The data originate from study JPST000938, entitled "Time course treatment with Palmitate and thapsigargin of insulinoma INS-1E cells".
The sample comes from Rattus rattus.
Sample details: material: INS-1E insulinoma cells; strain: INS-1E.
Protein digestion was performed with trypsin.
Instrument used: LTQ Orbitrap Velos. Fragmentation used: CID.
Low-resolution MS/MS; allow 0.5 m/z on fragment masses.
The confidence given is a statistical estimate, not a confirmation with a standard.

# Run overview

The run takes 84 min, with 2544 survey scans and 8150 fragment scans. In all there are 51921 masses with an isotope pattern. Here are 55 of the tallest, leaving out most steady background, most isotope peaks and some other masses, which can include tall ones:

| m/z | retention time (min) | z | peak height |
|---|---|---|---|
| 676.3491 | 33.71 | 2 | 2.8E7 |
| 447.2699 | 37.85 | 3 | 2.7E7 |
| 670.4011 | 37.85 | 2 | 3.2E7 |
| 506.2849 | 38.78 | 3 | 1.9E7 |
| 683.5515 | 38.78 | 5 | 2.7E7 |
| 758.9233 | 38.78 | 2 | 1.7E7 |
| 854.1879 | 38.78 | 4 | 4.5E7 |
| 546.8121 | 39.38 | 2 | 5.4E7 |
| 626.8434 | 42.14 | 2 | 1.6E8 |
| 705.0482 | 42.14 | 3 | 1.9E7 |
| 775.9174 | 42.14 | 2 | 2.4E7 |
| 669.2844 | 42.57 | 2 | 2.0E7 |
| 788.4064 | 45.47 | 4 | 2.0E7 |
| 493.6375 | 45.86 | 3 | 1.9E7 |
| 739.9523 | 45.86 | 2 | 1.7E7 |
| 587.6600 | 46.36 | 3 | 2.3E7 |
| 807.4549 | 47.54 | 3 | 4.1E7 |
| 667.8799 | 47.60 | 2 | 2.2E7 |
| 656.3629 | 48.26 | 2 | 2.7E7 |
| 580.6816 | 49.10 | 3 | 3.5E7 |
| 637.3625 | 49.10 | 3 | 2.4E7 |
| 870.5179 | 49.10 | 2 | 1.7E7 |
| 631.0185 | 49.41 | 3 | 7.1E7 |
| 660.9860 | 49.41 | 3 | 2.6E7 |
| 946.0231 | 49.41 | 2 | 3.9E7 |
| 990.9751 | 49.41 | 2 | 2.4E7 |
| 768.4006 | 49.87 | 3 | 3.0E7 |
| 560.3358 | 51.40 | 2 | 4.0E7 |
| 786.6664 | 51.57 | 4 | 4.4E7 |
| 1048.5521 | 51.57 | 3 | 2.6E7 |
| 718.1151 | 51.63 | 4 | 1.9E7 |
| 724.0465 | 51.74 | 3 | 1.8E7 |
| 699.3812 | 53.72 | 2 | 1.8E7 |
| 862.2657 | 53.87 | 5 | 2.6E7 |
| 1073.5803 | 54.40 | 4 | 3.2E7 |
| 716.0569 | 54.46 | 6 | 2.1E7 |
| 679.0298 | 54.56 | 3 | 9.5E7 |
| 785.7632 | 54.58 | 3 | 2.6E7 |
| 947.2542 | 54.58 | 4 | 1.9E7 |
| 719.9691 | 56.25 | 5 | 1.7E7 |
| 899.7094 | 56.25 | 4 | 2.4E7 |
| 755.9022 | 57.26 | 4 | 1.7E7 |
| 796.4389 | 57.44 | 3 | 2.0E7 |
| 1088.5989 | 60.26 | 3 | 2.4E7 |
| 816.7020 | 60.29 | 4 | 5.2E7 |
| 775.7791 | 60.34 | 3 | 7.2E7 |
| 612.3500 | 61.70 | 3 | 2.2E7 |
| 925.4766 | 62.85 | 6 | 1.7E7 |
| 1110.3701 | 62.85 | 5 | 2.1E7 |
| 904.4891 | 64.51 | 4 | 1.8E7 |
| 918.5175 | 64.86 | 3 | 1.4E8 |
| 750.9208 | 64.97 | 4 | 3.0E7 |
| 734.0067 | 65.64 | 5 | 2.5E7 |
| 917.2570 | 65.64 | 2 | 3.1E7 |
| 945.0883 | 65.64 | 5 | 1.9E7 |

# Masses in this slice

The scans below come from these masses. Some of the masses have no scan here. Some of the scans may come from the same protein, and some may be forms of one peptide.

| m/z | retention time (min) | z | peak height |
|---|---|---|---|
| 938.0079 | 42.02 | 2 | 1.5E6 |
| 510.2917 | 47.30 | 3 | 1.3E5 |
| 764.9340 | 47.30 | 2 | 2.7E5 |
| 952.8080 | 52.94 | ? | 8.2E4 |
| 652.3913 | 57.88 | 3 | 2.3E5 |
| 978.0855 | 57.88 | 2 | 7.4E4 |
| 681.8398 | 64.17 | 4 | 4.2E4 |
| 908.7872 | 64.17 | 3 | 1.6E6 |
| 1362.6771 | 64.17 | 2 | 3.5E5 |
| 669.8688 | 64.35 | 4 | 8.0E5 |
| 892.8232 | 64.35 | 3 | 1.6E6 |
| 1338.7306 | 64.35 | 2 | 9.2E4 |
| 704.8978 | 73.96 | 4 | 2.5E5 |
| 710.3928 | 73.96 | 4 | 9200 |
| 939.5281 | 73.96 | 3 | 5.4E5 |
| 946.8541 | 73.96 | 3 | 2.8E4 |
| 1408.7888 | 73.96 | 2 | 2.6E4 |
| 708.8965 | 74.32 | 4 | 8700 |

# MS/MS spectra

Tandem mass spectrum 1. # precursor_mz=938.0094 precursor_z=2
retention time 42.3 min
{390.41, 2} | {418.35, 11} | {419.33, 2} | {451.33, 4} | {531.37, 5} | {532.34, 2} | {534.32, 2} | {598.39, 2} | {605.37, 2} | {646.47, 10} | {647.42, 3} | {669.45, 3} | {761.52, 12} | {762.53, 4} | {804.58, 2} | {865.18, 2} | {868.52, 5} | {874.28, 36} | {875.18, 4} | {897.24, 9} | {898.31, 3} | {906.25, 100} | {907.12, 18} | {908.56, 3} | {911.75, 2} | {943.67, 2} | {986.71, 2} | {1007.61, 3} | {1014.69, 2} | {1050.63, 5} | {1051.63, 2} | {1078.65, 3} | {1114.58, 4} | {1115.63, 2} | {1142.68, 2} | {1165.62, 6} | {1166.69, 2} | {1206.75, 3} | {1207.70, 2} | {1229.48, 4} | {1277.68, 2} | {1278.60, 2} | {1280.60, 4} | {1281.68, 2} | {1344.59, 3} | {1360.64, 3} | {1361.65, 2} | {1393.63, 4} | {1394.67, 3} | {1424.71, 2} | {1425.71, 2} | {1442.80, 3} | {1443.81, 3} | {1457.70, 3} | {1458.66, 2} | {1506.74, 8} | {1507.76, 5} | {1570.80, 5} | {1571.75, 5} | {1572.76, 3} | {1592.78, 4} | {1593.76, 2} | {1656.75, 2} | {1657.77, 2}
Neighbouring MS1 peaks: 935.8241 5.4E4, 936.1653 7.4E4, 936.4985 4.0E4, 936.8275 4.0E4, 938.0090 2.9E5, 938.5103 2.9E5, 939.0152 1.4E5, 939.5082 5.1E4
Peaks accounted for: 451.33 [y1 +K[iTRAQ8plex]]; 598.39 [y2 +M[Oxidation]]; 669.45 [y3 +A]; 868.52 [y5 +AQ]; 1114.58 [y7 +M[Oxidation]V]; 1344.59 [y9 +DD]; 1457.70 [y10 +I]; 418.35 [b1 +[iTRAQ8plex]-L]; 531.37 [b2 +I]; 646.47 [b3 +D]; 761.52 [b4 +D]; 908.56 [b5 +M[Oxidation]]; 1007.61 [b6 +V]; 1078.65 [b7 +A]; 1206.75 [b8 +Q]; 1277.68 [b9 +A]; 1424.71 [b10 +M[Oxidation]]; 390.41 [a1]; 1050.63 [a7]; 419.33 [b1 isotope]; 532.34 [b2 isotope]; 647.42 [b3 isotope]; 762.53 [b4 isotope]; 1115.63 [y7 isotope]; 1207.70 [b8 isotope]; 1278.60 [b9 isotope]; 1425.71 [b10 isotope]; 1458.66 [y10 isotope]
Assignment: [iTRAQ8plex]-LIDDM[Oxidation]VAQAM[Oxidation]K[iTRAQ8plex]
Estimated confidence: 99%
Protein: Isocitrate dehydrogenase [NADP] cytoplasmic (Idh1, P41562, Rattus norvegicus)

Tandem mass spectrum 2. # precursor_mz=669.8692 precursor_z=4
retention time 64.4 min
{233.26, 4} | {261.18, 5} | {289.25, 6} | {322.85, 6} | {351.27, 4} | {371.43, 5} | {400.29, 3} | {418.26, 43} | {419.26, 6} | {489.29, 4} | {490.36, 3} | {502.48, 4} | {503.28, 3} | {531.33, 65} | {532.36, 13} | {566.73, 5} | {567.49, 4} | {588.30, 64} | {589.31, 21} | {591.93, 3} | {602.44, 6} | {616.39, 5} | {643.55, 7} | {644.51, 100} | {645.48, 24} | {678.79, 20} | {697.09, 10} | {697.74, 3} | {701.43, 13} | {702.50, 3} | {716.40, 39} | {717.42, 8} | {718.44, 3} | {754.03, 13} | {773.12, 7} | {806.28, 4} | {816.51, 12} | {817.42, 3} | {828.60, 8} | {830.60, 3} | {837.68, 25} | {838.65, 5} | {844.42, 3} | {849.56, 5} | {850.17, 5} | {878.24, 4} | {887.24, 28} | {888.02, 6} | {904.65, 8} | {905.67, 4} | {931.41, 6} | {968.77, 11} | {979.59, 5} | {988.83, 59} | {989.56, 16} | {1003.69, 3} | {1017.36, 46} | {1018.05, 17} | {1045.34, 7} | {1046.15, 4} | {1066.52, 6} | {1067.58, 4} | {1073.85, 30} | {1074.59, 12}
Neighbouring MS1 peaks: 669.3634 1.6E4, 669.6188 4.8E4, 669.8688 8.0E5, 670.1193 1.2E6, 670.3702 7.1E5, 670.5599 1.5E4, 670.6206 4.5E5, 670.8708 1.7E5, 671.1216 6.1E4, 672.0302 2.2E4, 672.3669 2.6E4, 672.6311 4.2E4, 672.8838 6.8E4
Peaks accounted for: 289.25 [y2 +NR]; 418.26 [y3 +E]; 531.33 [y4 +I]; 588.30 [y5 +G]; 701.43 [y6 +L]; 351.27 [y6++]; 816.51 [y7 +D]; 1066.52 [y9 +SY]; 602.44 [y10++ +H]; 716.40 [y12++ +DL]; 773.12 [y13++ +L]; 837.68 [y14++ +E]; 887.24 [y15++ +V]; 968.77 [y16++ +Y]; 1017.36 [y17++ +P]; 678.79 [y17+++]; 754.03 [y19+++ +IL]; 644.51 [b3 +[iTRAQ8plex]-LIL]; 904.65 [b5 +PY]; 1003.69 [b6 +V]; 849.56 [b12++]; 988.83 [b14++ +YD]; 1073.85 [b16++ or y18++]; 419.26 [y3 isotope]; 532.36 [y4 isotope]; 589.31 [y5 isotope]; 645.48 [b3 isotope]; 702.50 [y6 isotope]; 817.42 [y7 isotope]; 905.67 [b5 isotope]; 1067.58 [y9 isotope]
Assignment: [iTRAQ8plex]-LILPYVELDLHSYDLGIENR
Estimated confidence: 99%
Protein: Isocitrate dehydrogenase [NADP] cytoplasmic (Idh1, P41562, Rattus norvegicus)

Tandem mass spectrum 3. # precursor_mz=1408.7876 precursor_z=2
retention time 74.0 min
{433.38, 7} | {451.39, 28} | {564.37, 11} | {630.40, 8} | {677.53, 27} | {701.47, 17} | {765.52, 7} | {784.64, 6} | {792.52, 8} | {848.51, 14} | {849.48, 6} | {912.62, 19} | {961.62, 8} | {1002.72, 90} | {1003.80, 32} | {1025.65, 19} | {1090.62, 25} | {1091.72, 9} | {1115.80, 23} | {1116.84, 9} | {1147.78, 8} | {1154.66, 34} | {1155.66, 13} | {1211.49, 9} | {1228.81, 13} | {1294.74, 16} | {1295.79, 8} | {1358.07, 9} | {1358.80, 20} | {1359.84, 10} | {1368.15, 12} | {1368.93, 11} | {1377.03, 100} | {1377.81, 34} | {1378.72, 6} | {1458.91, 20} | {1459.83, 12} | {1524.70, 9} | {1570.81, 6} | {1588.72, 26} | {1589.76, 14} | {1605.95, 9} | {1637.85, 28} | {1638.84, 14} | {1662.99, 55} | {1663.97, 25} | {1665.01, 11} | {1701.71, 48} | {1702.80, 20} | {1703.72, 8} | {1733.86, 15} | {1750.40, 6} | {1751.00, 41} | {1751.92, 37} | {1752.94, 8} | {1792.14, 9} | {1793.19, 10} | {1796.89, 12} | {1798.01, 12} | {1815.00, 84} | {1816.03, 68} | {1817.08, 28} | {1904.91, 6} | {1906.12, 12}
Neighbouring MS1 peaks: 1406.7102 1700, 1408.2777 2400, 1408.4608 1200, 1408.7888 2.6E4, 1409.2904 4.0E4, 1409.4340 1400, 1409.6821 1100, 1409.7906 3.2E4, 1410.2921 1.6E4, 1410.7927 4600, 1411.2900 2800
Peaks accounted for: 451.39 [y1 +K[iTRAQ8plex]]; 564.37 [y2 +I]; 677.53 [y3 +L]; 792.52 [y4 +D]; 1002.72 [y6 +PI]; 1115.80 [y7 +L]; 1228.81 [y8 +L]; 1358.07 [y9 +E]; 1458.91 [y10 +T]; 1605.95 [y11 +F]; 1662.99 [y12 +G]; 1792.14 [y13 +E]; 765.52 [b4]; 912.62 [b5 +F]; 1025.65 [b6 +L]; 1154.66 [b7 +E]; 1358.80 [b9 +GF]; 1588.72 [b11 +TE]; 1701.71 [b12 +L]; 1815.00 [b13 +L]; 1570.81 [b11-H2O]; 1796.89 [b13-H2O]; 1003.80 [y6 isotope]; 1116.84 [y7 isotope]; 1155.66 [b7 isotope]; 1359.84 [b9 isotope]; 1589.76 [b11 isotope]; 1663.97 [y12 isotope]; 1702.80 [b12 isotope]; 1793.19 [y13 isotope]; 1816.03 [b13 isotope]
Assignment: [iTRAQ8plex]-QM[Oxidation]NAFLEGFTELLPIDLIK[iTRAQ8plex]
Estimated confidence: 99%
Protein: HECT-type E3 ubiquitin transferase (Nedd4l, A0A8I6AIV5, Rattus norvegicus)

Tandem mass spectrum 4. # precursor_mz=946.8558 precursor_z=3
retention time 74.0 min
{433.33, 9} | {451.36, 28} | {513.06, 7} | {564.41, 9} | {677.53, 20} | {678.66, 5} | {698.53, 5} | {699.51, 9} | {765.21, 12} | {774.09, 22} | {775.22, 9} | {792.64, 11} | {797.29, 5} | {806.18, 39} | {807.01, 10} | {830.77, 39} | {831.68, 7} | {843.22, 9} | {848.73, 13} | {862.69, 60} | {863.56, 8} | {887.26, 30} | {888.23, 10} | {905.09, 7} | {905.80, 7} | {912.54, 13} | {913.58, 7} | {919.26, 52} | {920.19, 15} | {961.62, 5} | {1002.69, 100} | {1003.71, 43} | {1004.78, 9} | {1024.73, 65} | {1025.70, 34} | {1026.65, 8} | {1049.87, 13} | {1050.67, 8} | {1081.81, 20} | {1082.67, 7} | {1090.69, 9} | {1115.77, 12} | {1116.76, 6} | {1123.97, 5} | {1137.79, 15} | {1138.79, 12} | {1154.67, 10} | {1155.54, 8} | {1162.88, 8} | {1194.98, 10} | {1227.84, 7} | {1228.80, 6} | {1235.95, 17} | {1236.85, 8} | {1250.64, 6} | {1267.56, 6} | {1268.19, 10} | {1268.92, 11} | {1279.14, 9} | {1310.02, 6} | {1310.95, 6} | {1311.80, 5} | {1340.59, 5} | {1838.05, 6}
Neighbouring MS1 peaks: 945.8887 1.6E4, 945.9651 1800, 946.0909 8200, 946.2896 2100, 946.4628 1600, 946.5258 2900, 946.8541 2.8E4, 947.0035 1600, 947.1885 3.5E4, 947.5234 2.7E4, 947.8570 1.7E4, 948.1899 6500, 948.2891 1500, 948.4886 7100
Relative to scan 3, the neutral mass is about 21.98 Da heavier. The peaks in common include that scan's b5, b7, y1, y2, y3, y4, y6 and y7.
Peaks accounted for: 451.36 [y1 +K[iTRAQ8plex]]; 564.41 [y2 +I]; 677.53 [y3 +L]; 792.64 [y4 +D]; 905.80 [y5 +I]; 1002.69 [y6 +P]; 1115.77 [y7 +L]; 843.22 [y12++]; 433.33 [b1 +[iTRAQ8plex]-Q]; 765.21 [b4 +M[Oxidation]NA]; 912.54 [b5 +F]; 1154.67 [b7 +LE]; 806.18 [b11++]; 862.69 [b12++ +L]; 919.26 [b13++ +L]; 1081.81 [b16++ +PID]; 1340.59 [b9-H2O]; 1194.98 [b18++ or y18-H2O++]; 678.66 [y3 isotope]; 913.58 [b5 isotope]; 1003.71 [y6 isotope]; 1116.76 [y7 isotope]; 1155.54 [b7 isotope]
Assignment: [iTRAQ8plex]-QM[Oxidation]NAFLEGFTELLPIDLIK[iTRAQ8plex], carrying a sodium ion in place of a proton (+21.982 Da) at an undetermined site
Estimated confidence: 90%
Protein: HECT-type E3 ubiquitin transferase (Nedd4l, A0A8I6AIV5, Rattus norvegicus)

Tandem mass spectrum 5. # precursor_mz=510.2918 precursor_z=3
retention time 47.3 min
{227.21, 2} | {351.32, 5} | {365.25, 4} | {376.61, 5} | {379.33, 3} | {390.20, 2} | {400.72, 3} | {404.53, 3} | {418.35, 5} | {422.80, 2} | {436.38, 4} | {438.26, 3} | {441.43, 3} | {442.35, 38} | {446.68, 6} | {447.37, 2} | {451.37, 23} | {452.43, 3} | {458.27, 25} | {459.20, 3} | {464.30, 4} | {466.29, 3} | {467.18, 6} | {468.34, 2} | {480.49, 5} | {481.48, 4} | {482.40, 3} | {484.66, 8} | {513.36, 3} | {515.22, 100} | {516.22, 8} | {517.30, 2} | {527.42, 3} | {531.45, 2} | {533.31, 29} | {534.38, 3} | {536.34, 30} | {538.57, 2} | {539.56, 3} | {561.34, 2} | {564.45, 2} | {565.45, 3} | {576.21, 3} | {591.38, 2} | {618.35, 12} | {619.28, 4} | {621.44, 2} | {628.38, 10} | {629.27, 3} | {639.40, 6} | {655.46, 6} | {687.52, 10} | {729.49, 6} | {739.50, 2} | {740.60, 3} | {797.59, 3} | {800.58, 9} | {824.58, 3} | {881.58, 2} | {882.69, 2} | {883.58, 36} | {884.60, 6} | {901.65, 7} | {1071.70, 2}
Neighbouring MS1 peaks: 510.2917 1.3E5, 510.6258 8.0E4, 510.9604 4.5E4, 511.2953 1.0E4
Peaks accounted for: 458.27 [y4]; 515.22 [y5 +G]; 628.38 [y6 +L]; 729.49 [y7 +T]; 365.25 [y7++]; 418.35 [b1 +[iTRAQ8plex]-L]; 533.31 [b2 +D]; 687.52 [b4 +PG]; 800.58 [b5 +L]; 901.65 [b6 +T]; 451.37 [b6++]; 1071.70 [b8 +LG]; 536.34 [b8++]; 883.58 [b6-H2O]; 442.35 [b6-H2O++]; 459.20 [y4 isotope]; 516.22 [y5 isotope]; 534.38 [b2 isotope]; 629.27 [y6 isotope]; 884.60 [b6-H2O isotope]
Assignment: [iTRAQ8plex]-LDPGLTLGPGER
Estimated confidence: 99%
Protein: Kinesin-like protein KIFC1 (Kifc1, Q5XI63, Rattus norvegicus)

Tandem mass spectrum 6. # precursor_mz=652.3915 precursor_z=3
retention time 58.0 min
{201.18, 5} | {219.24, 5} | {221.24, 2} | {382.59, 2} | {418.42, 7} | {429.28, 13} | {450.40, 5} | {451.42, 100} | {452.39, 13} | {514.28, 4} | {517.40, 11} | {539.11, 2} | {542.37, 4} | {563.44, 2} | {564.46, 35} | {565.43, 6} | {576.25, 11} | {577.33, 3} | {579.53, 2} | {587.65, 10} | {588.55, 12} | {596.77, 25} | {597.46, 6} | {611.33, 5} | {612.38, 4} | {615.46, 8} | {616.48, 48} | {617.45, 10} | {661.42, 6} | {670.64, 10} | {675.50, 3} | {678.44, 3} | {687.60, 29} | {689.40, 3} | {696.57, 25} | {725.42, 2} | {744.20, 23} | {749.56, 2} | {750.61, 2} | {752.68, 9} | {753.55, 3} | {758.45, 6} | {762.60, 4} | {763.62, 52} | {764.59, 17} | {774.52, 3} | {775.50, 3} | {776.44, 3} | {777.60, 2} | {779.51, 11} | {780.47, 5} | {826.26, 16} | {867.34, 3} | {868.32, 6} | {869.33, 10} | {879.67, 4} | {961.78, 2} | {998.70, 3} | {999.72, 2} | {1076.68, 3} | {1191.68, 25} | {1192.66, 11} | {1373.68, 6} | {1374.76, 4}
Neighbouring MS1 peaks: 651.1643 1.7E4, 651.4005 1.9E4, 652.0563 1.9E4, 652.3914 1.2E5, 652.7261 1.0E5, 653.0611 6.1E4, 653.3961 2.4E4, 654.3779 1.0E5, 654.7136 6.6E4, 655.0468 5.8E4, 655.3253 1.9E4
Peaks accounted for: 451.42 [y1 +K[iTRAQ8plex]]; 564.46 [y2 +L]; 764.59 [y4 +IS]; 879.67 [y5 +D]; 670.64 [y9++]; 418.42 [b1 +[iTRAQ8plex]-L]; 517.40 [b2 +V]; 616.48 [b3 +V]; 763.62 [b4 +F]; 961.78 [b6 +PT]; 1076.68 [b7 +D]; 1191.68 [b8 +D]; 696.57 [b10++ +IS]; 661.42 [y9-H2O++]; 687.60 [b10-H2O++]; 744.20 [b11-H2O++]; 588.55 [a3 or y8-NH3++]; 596.77 [y8++ or b8++]; 452.39 [y1 isotope]; 565.43 [y2 isotope]; 617.45 [b3 isotope]
Assignment: [iTRAQ8plex]-LVVFPTDDISLK[iTRAQ8plex]
Estimated confidence: 99%
Protein: Neural cell adhesion molecule L1 (L1cam, Q05695, Rattus norvegicus)

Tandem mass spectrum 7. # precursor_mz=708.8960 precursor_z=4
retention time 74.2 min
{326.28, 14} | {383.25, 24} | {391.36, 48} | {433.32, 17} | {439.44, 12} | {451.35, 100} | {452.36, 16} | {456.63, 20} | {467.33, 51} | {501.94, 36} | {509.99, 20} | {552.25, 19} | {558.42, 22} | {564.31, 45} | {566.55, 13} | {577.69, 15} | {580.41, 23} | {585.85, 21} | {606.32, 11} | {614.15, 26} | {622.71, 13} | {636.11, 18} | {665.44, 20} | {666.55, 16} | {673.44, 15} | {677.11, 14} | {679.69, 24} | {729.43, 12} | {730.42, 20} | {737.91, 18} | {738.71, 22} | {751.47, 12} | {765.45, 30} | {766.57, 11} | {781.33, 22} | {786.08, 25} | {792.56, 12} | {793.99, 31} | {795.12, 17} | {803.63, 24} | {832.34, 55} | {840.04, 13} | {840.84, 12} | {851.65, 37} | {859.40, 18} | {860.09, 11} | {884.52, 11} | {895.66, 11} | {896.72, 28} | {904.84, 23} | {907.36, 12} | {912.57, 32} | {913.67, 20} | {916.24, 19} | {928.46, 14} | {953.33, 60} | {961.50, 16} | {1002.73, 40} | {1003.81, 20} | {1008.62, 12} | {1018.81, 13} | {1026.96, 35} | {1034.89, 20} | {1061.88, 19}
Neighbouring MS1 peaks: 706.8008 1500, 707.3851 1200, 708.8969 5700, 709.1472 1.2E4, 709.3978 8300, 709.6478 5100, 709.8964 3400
Peaks accounted for: 451.35 [y1 +K[iTRAQ8plex]]; 564.31 [y2 +I]; 792.56 [y4 +DL]; 1018.81 [y6 +P[Oxidation]I]; 509.99 [y6++]; 566.55 [y7++ +L]; 737.91 [y10++ +TEL]; 840.04 [y12++ +GF]; 904.84 [y13++ +E]; 961.50 [y14++ +L]; 1034.89 [y15++ +F]; 433.32 [b1 +[iTRAQ8plex]-Q]; 580.41 [b2 +M[Oxidation]]; 765.45 [b4 +NA]; 912.57 [b5 +F]; 730.42 [b10++]; 851.65 [b12++ +EL]; 452.36 [y1 isotope]; 766.57 [b4 isotope]; 913.67 [b5 isotope]
Assignment: [iTRAQ8plex]-QM[Oxidation]NAFLEGFTELLP[Oxidation]IDLIK[iTRAQ8plex]
Estimated confidence: 40%
Also possible: something unlisted [60%]
Protein: HECT-type E3 ubiquitin transferase (Nedd4l, A0A8I6AIV5, Rattus norvegicus), if the peptide is right

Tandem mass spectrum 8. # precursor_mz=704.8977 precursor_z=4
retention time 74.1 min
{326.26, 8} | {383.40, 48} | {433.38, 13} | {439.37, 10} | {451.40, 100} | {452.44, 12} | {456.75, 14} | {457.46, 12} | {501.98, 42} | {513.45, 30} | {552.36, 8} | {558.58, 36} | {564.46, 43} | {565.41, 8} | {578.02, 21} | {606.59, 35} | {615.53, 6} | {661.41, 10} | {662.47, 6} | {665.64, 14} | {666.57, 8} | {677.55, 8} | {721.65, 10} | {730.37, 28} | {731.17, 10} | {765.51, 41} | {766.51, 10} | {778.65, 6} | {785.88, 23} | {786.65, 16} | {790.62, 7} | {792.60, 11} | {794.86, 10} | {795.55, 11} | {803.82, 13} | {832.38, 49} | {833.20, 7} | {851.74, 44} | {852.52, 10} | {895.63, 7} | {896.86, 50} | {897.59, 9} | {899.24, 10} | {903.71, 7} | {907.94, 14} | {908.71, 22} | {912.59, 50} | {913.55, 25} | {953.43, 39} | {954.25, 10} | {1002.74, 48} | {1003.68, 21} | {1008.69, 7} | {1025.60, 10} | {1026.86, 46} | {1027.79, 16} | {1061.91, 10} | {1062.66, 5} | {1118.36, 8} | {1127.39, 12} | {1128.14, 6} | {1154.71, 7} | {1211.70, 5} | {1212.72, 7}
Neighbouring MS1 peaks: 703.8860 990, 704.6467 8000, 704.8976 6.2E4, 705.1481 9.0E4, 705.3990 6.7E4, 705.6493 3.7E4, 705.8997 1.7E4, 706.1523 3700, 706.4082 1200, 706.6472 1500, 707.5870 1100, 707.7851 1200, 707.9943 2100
The same neutral mass as scan 3, in a different charge state and at about the same time. The peaks in common include scan 3's b5, b6, b7, y1, y2, y3, y4 and y6.
Peaks accounted for: 451.40 [y1 +K[iTRAQ8plex]]; 564.46 [y2 +I]; 677.55 [y3 +L]; 792.60 [y4 +D]; 1002.74 [y6 +PI]; 501.98 [y6++]; 558.58 [y7++ +L]; 803.82 [y11++]; 832.38 [y12++ +G]; 896.86 [y13++ +E]; 953.43 [y14++ +L]; 1026.86 [y15++ +F]; 433.38 [b1 +[iTRAQ8plex]-Q]; 765.51 [b4 +M[Oxidation]NA]; 383.40 [b4++]; 912.59 [b5 +F]; 1025.60 [b6 +L]; 1154.71 [b7 +E]; 578.02 [b7++]; 1211.70 [b8 +G]; 851.74 [b12++]; 907.94 [b13++ +L]; 1127.39 [b17++]; 895.63 [b5-NH3]; 1008.69 [b6-NH3]; 899.24 [b13-H2O++]; 1118.36 [b17-H2O++]; 552.36 [a2]; 730.37 [b10++ or y10++]; 794.86 [b11++ or y11-H2O++]; 452.44 [y1 isotope]; 565.41 [y2 isotope]; 766.51 [b4 isotope]; 913.55 [b5 isotope]; 1003.68 [y6 isotope]
Assignment: [iTRAQ8plex]-QM[Oxidation]NAFLEGFTELLPIDLIK[iTRAQ8plex]
Estimated confidence: 99%
Protein: HECT-type E3 ubiquitin transferase (Nedd4l, A0A8I6AIV5, Rattus norvegicus)

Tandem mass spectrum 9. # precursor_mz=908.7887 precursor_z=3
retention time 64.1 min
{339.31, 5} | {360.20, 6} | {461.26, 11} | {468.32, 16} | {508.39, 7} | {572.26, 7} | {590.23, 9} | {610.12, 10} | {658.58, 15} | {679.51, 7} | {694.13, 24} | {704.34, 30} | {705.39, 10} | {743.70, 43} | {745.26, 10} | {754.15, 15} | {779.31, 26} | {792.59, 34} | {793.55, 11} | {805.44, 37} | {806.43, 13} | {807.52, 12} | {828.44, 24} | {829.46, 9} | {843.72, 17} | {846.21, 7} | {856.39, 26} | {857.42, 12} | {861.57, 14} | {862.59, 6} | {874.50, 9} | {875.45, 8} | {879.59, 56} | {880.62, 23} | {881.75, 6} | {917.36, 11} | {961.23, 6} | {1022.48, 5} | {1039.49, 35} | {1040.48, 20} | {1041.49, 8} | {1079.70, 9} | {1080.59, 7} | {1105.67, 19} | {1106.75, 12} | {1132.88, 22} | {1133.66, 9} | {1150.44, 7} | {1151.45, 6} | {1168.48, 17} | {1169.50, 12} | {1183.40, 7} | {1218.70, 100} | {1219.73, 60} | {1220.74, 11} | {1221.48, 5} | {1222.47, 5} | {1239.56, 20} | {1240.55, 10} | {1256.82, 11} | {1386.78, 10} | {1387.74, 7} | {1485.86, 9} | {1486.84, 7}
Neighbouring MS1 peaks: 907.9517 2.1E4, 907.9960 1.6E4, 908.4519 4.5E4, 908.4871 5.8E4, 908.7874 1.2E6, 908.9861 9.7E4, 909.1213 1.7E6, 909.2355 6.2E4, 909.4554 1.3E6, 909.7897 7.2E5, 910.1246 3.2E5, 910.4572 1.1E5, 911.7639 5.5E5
Peaks accounted for: 360.20 [y3 +M[Oxidation]GH]; 461.26 [y4 +T]; 590.23 [y5 +E]; 704.34 [y6 +N]; 805.44 [y7 +T]; 1039.49 [y9 +FS]; 1168.48 [y10 +E]; 1239.56 [y11 +A]; 754.15 [y14++ +PAV]; 679.51 [b3 +[iTRAQ8plex]-LNF]; 792.59 [b4 +L]; 879.59 [b5 +S]; 1105.67 [b7 +PE]; 1218.70 [b8 +L]; 658.58 [b9++ +P]; 1386.78 [b10 +A]; 694.13 [b10++]; 1485.86 [b11 +V]; 743.70 [b11++]; 779.31 [b12++ +A]; 843.72 [b13++ +E]; 917.36 [b14++ +F]; 1132.88 [b18++]; 1183.40 [b19++ +T]; 1256.82 [b20++ +M[Oxidation]]; 572.26 [y5-H2O]; 1022.48 [y9-NH3]; 1150.44 [y10-H2O]; 1221.48 [y11-H2O]; 1222.47 [y11-NH3]; 861.57 [b5-H2O]; 793.55 [b4 isotope]; 806.43 [y7 isotope]; 880.62 [b5 isotope]; 1040.48 [y9 isotope]; 1106.75 [b7 isotope]; 1169.50 [y10 isotope]; 1219.73 [b8 isotope]; 1240.55 [y11 isotope]; 1387.74 [b10 isotope]; 1486.84 [b11 isotope]
Assignment: [iTRAQ8plex]-LNFLSPELPAVAEFSTNETM[Oxidation]GH
Estimated confidence: 90%
Also possible: [iTRAQ8plex]-LNFLSPELPAVAEFSTNETMGH[Oxidation] [5%]
Protein: Trifunctional enzyme subunit beta, mitochondrial (Hadhb, Q60587, Rattus norvegicus)

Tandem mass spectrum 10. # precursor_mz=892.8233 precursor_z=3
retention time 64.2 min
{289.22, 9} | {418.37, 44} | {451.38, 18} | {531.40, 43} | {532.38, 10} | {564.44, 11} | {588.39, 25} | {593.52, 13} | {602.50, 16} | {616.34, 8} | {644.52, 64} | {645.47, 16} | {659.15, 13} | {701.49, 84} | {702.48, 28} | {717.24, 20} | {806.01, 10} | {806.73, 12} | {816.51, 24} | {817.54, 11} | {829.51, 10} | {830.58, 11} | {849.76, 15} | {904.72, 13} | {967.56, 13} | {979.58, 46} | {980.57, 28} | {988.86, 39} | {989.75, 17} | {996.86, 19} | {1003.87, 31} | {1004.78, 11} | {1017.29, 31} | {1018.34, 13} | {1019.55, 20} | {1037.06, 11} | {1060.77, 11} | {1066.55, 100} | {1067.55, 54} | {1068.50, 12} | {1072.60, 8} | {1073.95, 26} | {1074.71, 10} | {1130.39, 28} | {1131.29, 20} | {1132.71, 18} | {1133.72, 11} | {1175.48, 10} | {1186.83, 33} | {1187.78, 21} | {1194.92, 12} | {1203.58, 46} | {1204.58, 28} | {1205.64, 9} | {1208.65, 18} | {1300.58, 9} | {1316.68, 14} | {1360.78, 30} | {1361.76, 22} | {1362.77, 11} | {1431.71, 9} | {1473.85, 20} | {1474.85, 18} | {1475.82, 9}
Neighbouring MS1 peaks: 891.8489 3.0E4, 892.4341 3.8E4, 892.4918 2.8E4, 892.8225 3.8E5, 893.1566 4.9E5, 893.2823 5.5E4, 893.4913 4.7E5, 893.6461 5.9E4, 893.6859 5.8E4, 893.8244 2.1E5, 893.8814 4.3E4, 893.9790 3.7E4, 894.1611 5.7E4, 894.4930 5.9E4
Same neutral mass as scan 2, in a different charge state and at about the same time. The peaks in common include scan 2's y2, y4, y5, y6, y7, y9, y10++ and y17++.
Peaks accounted for: 289.22 [y2 +NR]; 531.40 [y4 +IE]; 588.39 [y5 +G]; 701.49 [y6 +L]; 816.51 [y7 +D]; 979.58 [y8 +Y]; 1066.55 [y9 +S]; 1203.58 [y10 +H]; 602.50 [y10++]; 1316.68 [y11 +L]; 659.15 [y11++]; 1431.71 [y12 +D]; 1017.29 [y17++]; 644.52 [b3 +[iTRAQ8plex]-LIL]; 904.72 [b5 +PY]; 1003.87 [b6 +V]; 1132.71 [b7 +E]; 1360.78 [b9 +LD]; 1473.85 [b10 +L]; 806.01 [b11++ +H]; 849.76 [b12++ +S]; 988.86 [b14++ +YD]; 1194.92 [b18++]; 593.52 [y10-H2O++]; 418.37 [b1 or y3]; 1073.95 [b16++ or y18++]; 1130.39 [b17++ or y19++]; 532.38 [y4 isotope]; 645.47 [b3 isotope]; 702.48 [y6 isotope]; 817.54 [y7 isotope]; 980.57 [y8 isotope]; 1004.78 [b6 isotope]; 1067.55 [y9 isotope]; 1133.72 [b7 isotope]; 1204.58 [y10 isotope]; 1361.76 [b9 isotope]; 1474.85 [b10 isotope]
Assignment: [iTRAQ8plex]-LILPYVELDLHSYDLGIENR
Estimated confidence: 99%
Protein: Isocitrate dehydrogenase [NADP] cytoplasmic (Idh1, P41562, Rattus norvegicus)

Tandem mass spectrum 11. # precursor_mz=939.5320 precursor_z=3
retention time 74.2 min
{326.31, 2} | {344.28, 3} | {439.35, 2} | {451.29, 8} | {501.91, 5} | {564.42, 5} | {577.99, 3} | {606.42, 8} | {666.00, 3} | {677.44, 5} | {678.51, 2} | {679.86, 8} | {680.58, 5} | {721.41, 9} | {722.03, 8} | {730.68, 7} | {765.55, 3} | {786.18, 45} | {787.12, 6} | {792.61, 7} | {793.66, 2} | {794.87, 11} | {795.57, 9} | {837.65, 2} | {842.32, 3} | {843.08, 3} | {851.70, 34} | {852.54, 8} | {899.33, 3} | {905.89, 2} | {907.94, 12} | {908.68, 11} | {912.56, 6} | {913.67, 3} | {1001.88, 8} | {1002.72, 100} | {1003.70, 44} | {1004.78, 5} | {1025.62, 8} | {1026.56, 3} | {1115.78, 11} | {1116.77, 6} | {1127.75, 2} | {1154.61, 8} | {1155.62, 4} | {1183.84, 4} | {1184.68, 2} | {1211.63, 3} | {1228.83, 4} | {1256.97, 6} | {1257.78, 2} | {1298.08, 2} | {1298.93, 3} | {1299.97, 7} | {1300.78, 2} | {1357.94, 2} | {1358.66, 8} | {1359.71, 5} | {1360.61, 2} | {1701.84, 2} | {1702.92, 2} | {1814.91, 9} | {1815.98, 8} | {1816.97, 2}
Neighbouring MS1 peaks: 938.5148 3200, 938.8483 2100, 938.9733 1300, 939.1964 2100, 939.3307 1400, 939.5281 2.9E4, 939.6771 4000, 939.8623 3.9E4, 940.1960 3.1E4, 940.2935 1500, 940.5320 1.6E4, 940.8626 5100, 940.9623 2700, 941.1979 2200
The same neutral mass as scan 8, in a different charge state and at about the same time. Recurring here: scan 8's b8, b12++, b13++, y1, y2, y4, y6 and y6++.
Peaks accounted for: 451.29 [y1 +K[iTRAQ8plex]]; 564.42 [y2 +I]; 792.61 [y4 +DL]; 1002.72 [y6 +PI]; 501.91 [y6++]; 1115.78 [y7 +L]; 1228.83 [y8 +L]; 1357.94 [y9 +E]; 765.55 [b4]; 912.56 [b5 +F]; 1025.62 [b6 +L]; 1154.61 [b7 +E]; 1211.63 [b8 +G]; 1358.66 [b9 +F]; 1701.84 [b12 +TEL]; 851.70 [b12++]; 1814.91 [b13 +L]; 907.94 [b13++]; 786.18 [b11-H2O++]; 679.86 [b9++ or y9++]; 794.87 [b11++ or y11-H2O++]; 793.66 [y4 isotope]; 913.67 [b5 isotope]; 1003.70 [y6 isotope]; 1116.77 [y7 isotope]; 1155.62 [b7 isotope]; 1359.71 [b9 isotope]; 1702.92 [b12 isotope]; 1815.98 [b13 isotope]
Assignment: [iTRAQ8plex]-QM[Oxidation]NAFLEGFTELLPIDLIK[iTRAQ8plex]
Estimated confidence: 90%
Protein: HECT-type E3 ubiquitin transferase (Nedd4l, A0A8I6AIV5, Rattus norvegicus)

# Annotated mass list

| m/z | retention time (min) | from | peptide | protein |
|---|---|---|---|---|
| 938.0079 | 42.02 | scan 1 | [iTRAQ8plex]-LIDDM[Oxidation]VAQAM[Oxidation]K[iTRAQ8plex] | Idh1 |
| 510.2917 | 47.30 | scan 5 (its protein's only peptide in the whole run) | [iTRAQ8plex]-LDPGLTLGPGER | Kifc1 (rests on one peptide) |
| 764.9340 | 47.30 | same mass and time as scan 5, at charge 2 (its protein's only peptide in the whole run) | [iTRAQ8plex]-LDPGLTLGPGER | Kifc1 (rests on one peptide) |
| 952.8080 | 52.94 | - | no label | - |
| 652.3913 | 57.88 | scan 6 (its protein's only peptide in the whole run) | [iTRAQ8plex]-LVVFPTDDISLK[iTRAQ8plex] | L1cam (rests on one peptide) |
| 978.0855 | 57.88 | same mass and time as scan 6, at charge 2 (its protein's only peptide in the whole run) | [iTRAQ8plex]-LVVFPTDDISLK[iTRAQ8plex] | L1cam (rests on one peptide) |
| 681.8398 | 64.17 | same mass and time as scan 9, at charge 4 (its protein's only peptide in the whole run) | [iTRAQ8plex]-LNFLSPELPAVAEFSTNETM[Oxidation]GH (site uncertain) | Hadhb (rests on one peptide) |
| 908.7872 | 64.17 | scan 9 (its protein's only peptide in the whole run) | [iTRAQ8plex]-LNFLSPELPAVAEFSTNETM[Oxidation]GH (site uncertain) | Hadhb (rests on one peptide) |
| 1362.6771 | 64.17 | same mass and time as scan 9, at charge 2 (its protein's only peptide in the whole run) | [iTRAQ8plex]-LNFLSPELPAVAEFSTNETM[Oxidation]GH (site uncertain) | Hadhb (rests on one peptide) |
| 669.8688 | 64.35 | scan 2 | [iTRAQ8plex]-LILPYVELDLHSYDLGIENR | Idh1 |
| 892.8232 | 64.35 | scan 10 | [iTRAQ8plex]-LILPYVELDLHSYDLGIENR | Idh1 |
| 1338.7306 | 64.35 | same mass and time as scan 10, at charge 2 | [iTRAQ8plex]-LILPYVELDLHSYDLGIENR | Idh1 |
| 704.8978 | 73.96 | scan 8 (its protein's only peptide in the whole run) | [iTRAQ8plex]-QM[Oxidation]NAFLEGFTELLPIDLIK[iTRAQ8plex] | Nedd4l (rests on one peptide) |
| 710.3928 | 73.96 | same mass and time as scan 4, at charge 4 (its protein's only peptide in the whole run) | [iTRAQ8plex]-QM[Oxidation]NAFLEGFTELLPIDLIK[iTRAQ8plex] plus a sodium ion in place of a proton (+21.982 Da), site not determined | Nedd4l (rests on one peptide) |
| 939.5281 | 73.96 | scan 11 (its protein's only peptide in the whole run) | [iTRAQ8plex]-QM[Oxidation]NAFLEGFTELLPIDLIK[iTRAQ8plex] | Nedd4l (rests on one peptide) |
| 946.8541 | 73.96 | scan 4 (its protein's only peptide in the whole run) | [iTRAQ8plex]-QM[Oxidation]NAFLEGFTELLPIDLIK[iTRAQ8plex] plus a sodium ion in place of a proton (+21.982 Da), site not determined | Nedd4l (rests on one peptide) |
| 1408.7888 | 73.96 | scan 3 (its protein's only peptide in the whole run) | [iTRAQ8plex]-QM[Oxidation]NAFLEGFTELLPIDLIK[iTRAQ8plex] | Nedd4l (rests on one peptide) |
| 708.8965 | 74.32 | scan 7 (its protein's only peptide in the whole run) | [iTRAQ8plex]-QM[Oxidation]NAFLEGFTELLP[Oxidation]IDLIK[iTRAQ8plex] (only a guess) | Nedd4l, if the peptide is right (rests on one peptide) |

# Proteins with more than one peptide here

- Scans 1, 2 and 10: 2 peptides of Isocitrate dehydrogenase [NADP] cytoplasmic (Idh1, P41562, Rattus norvegicus). These scans cover residues 30-49 and 250-260 of its 414 residues.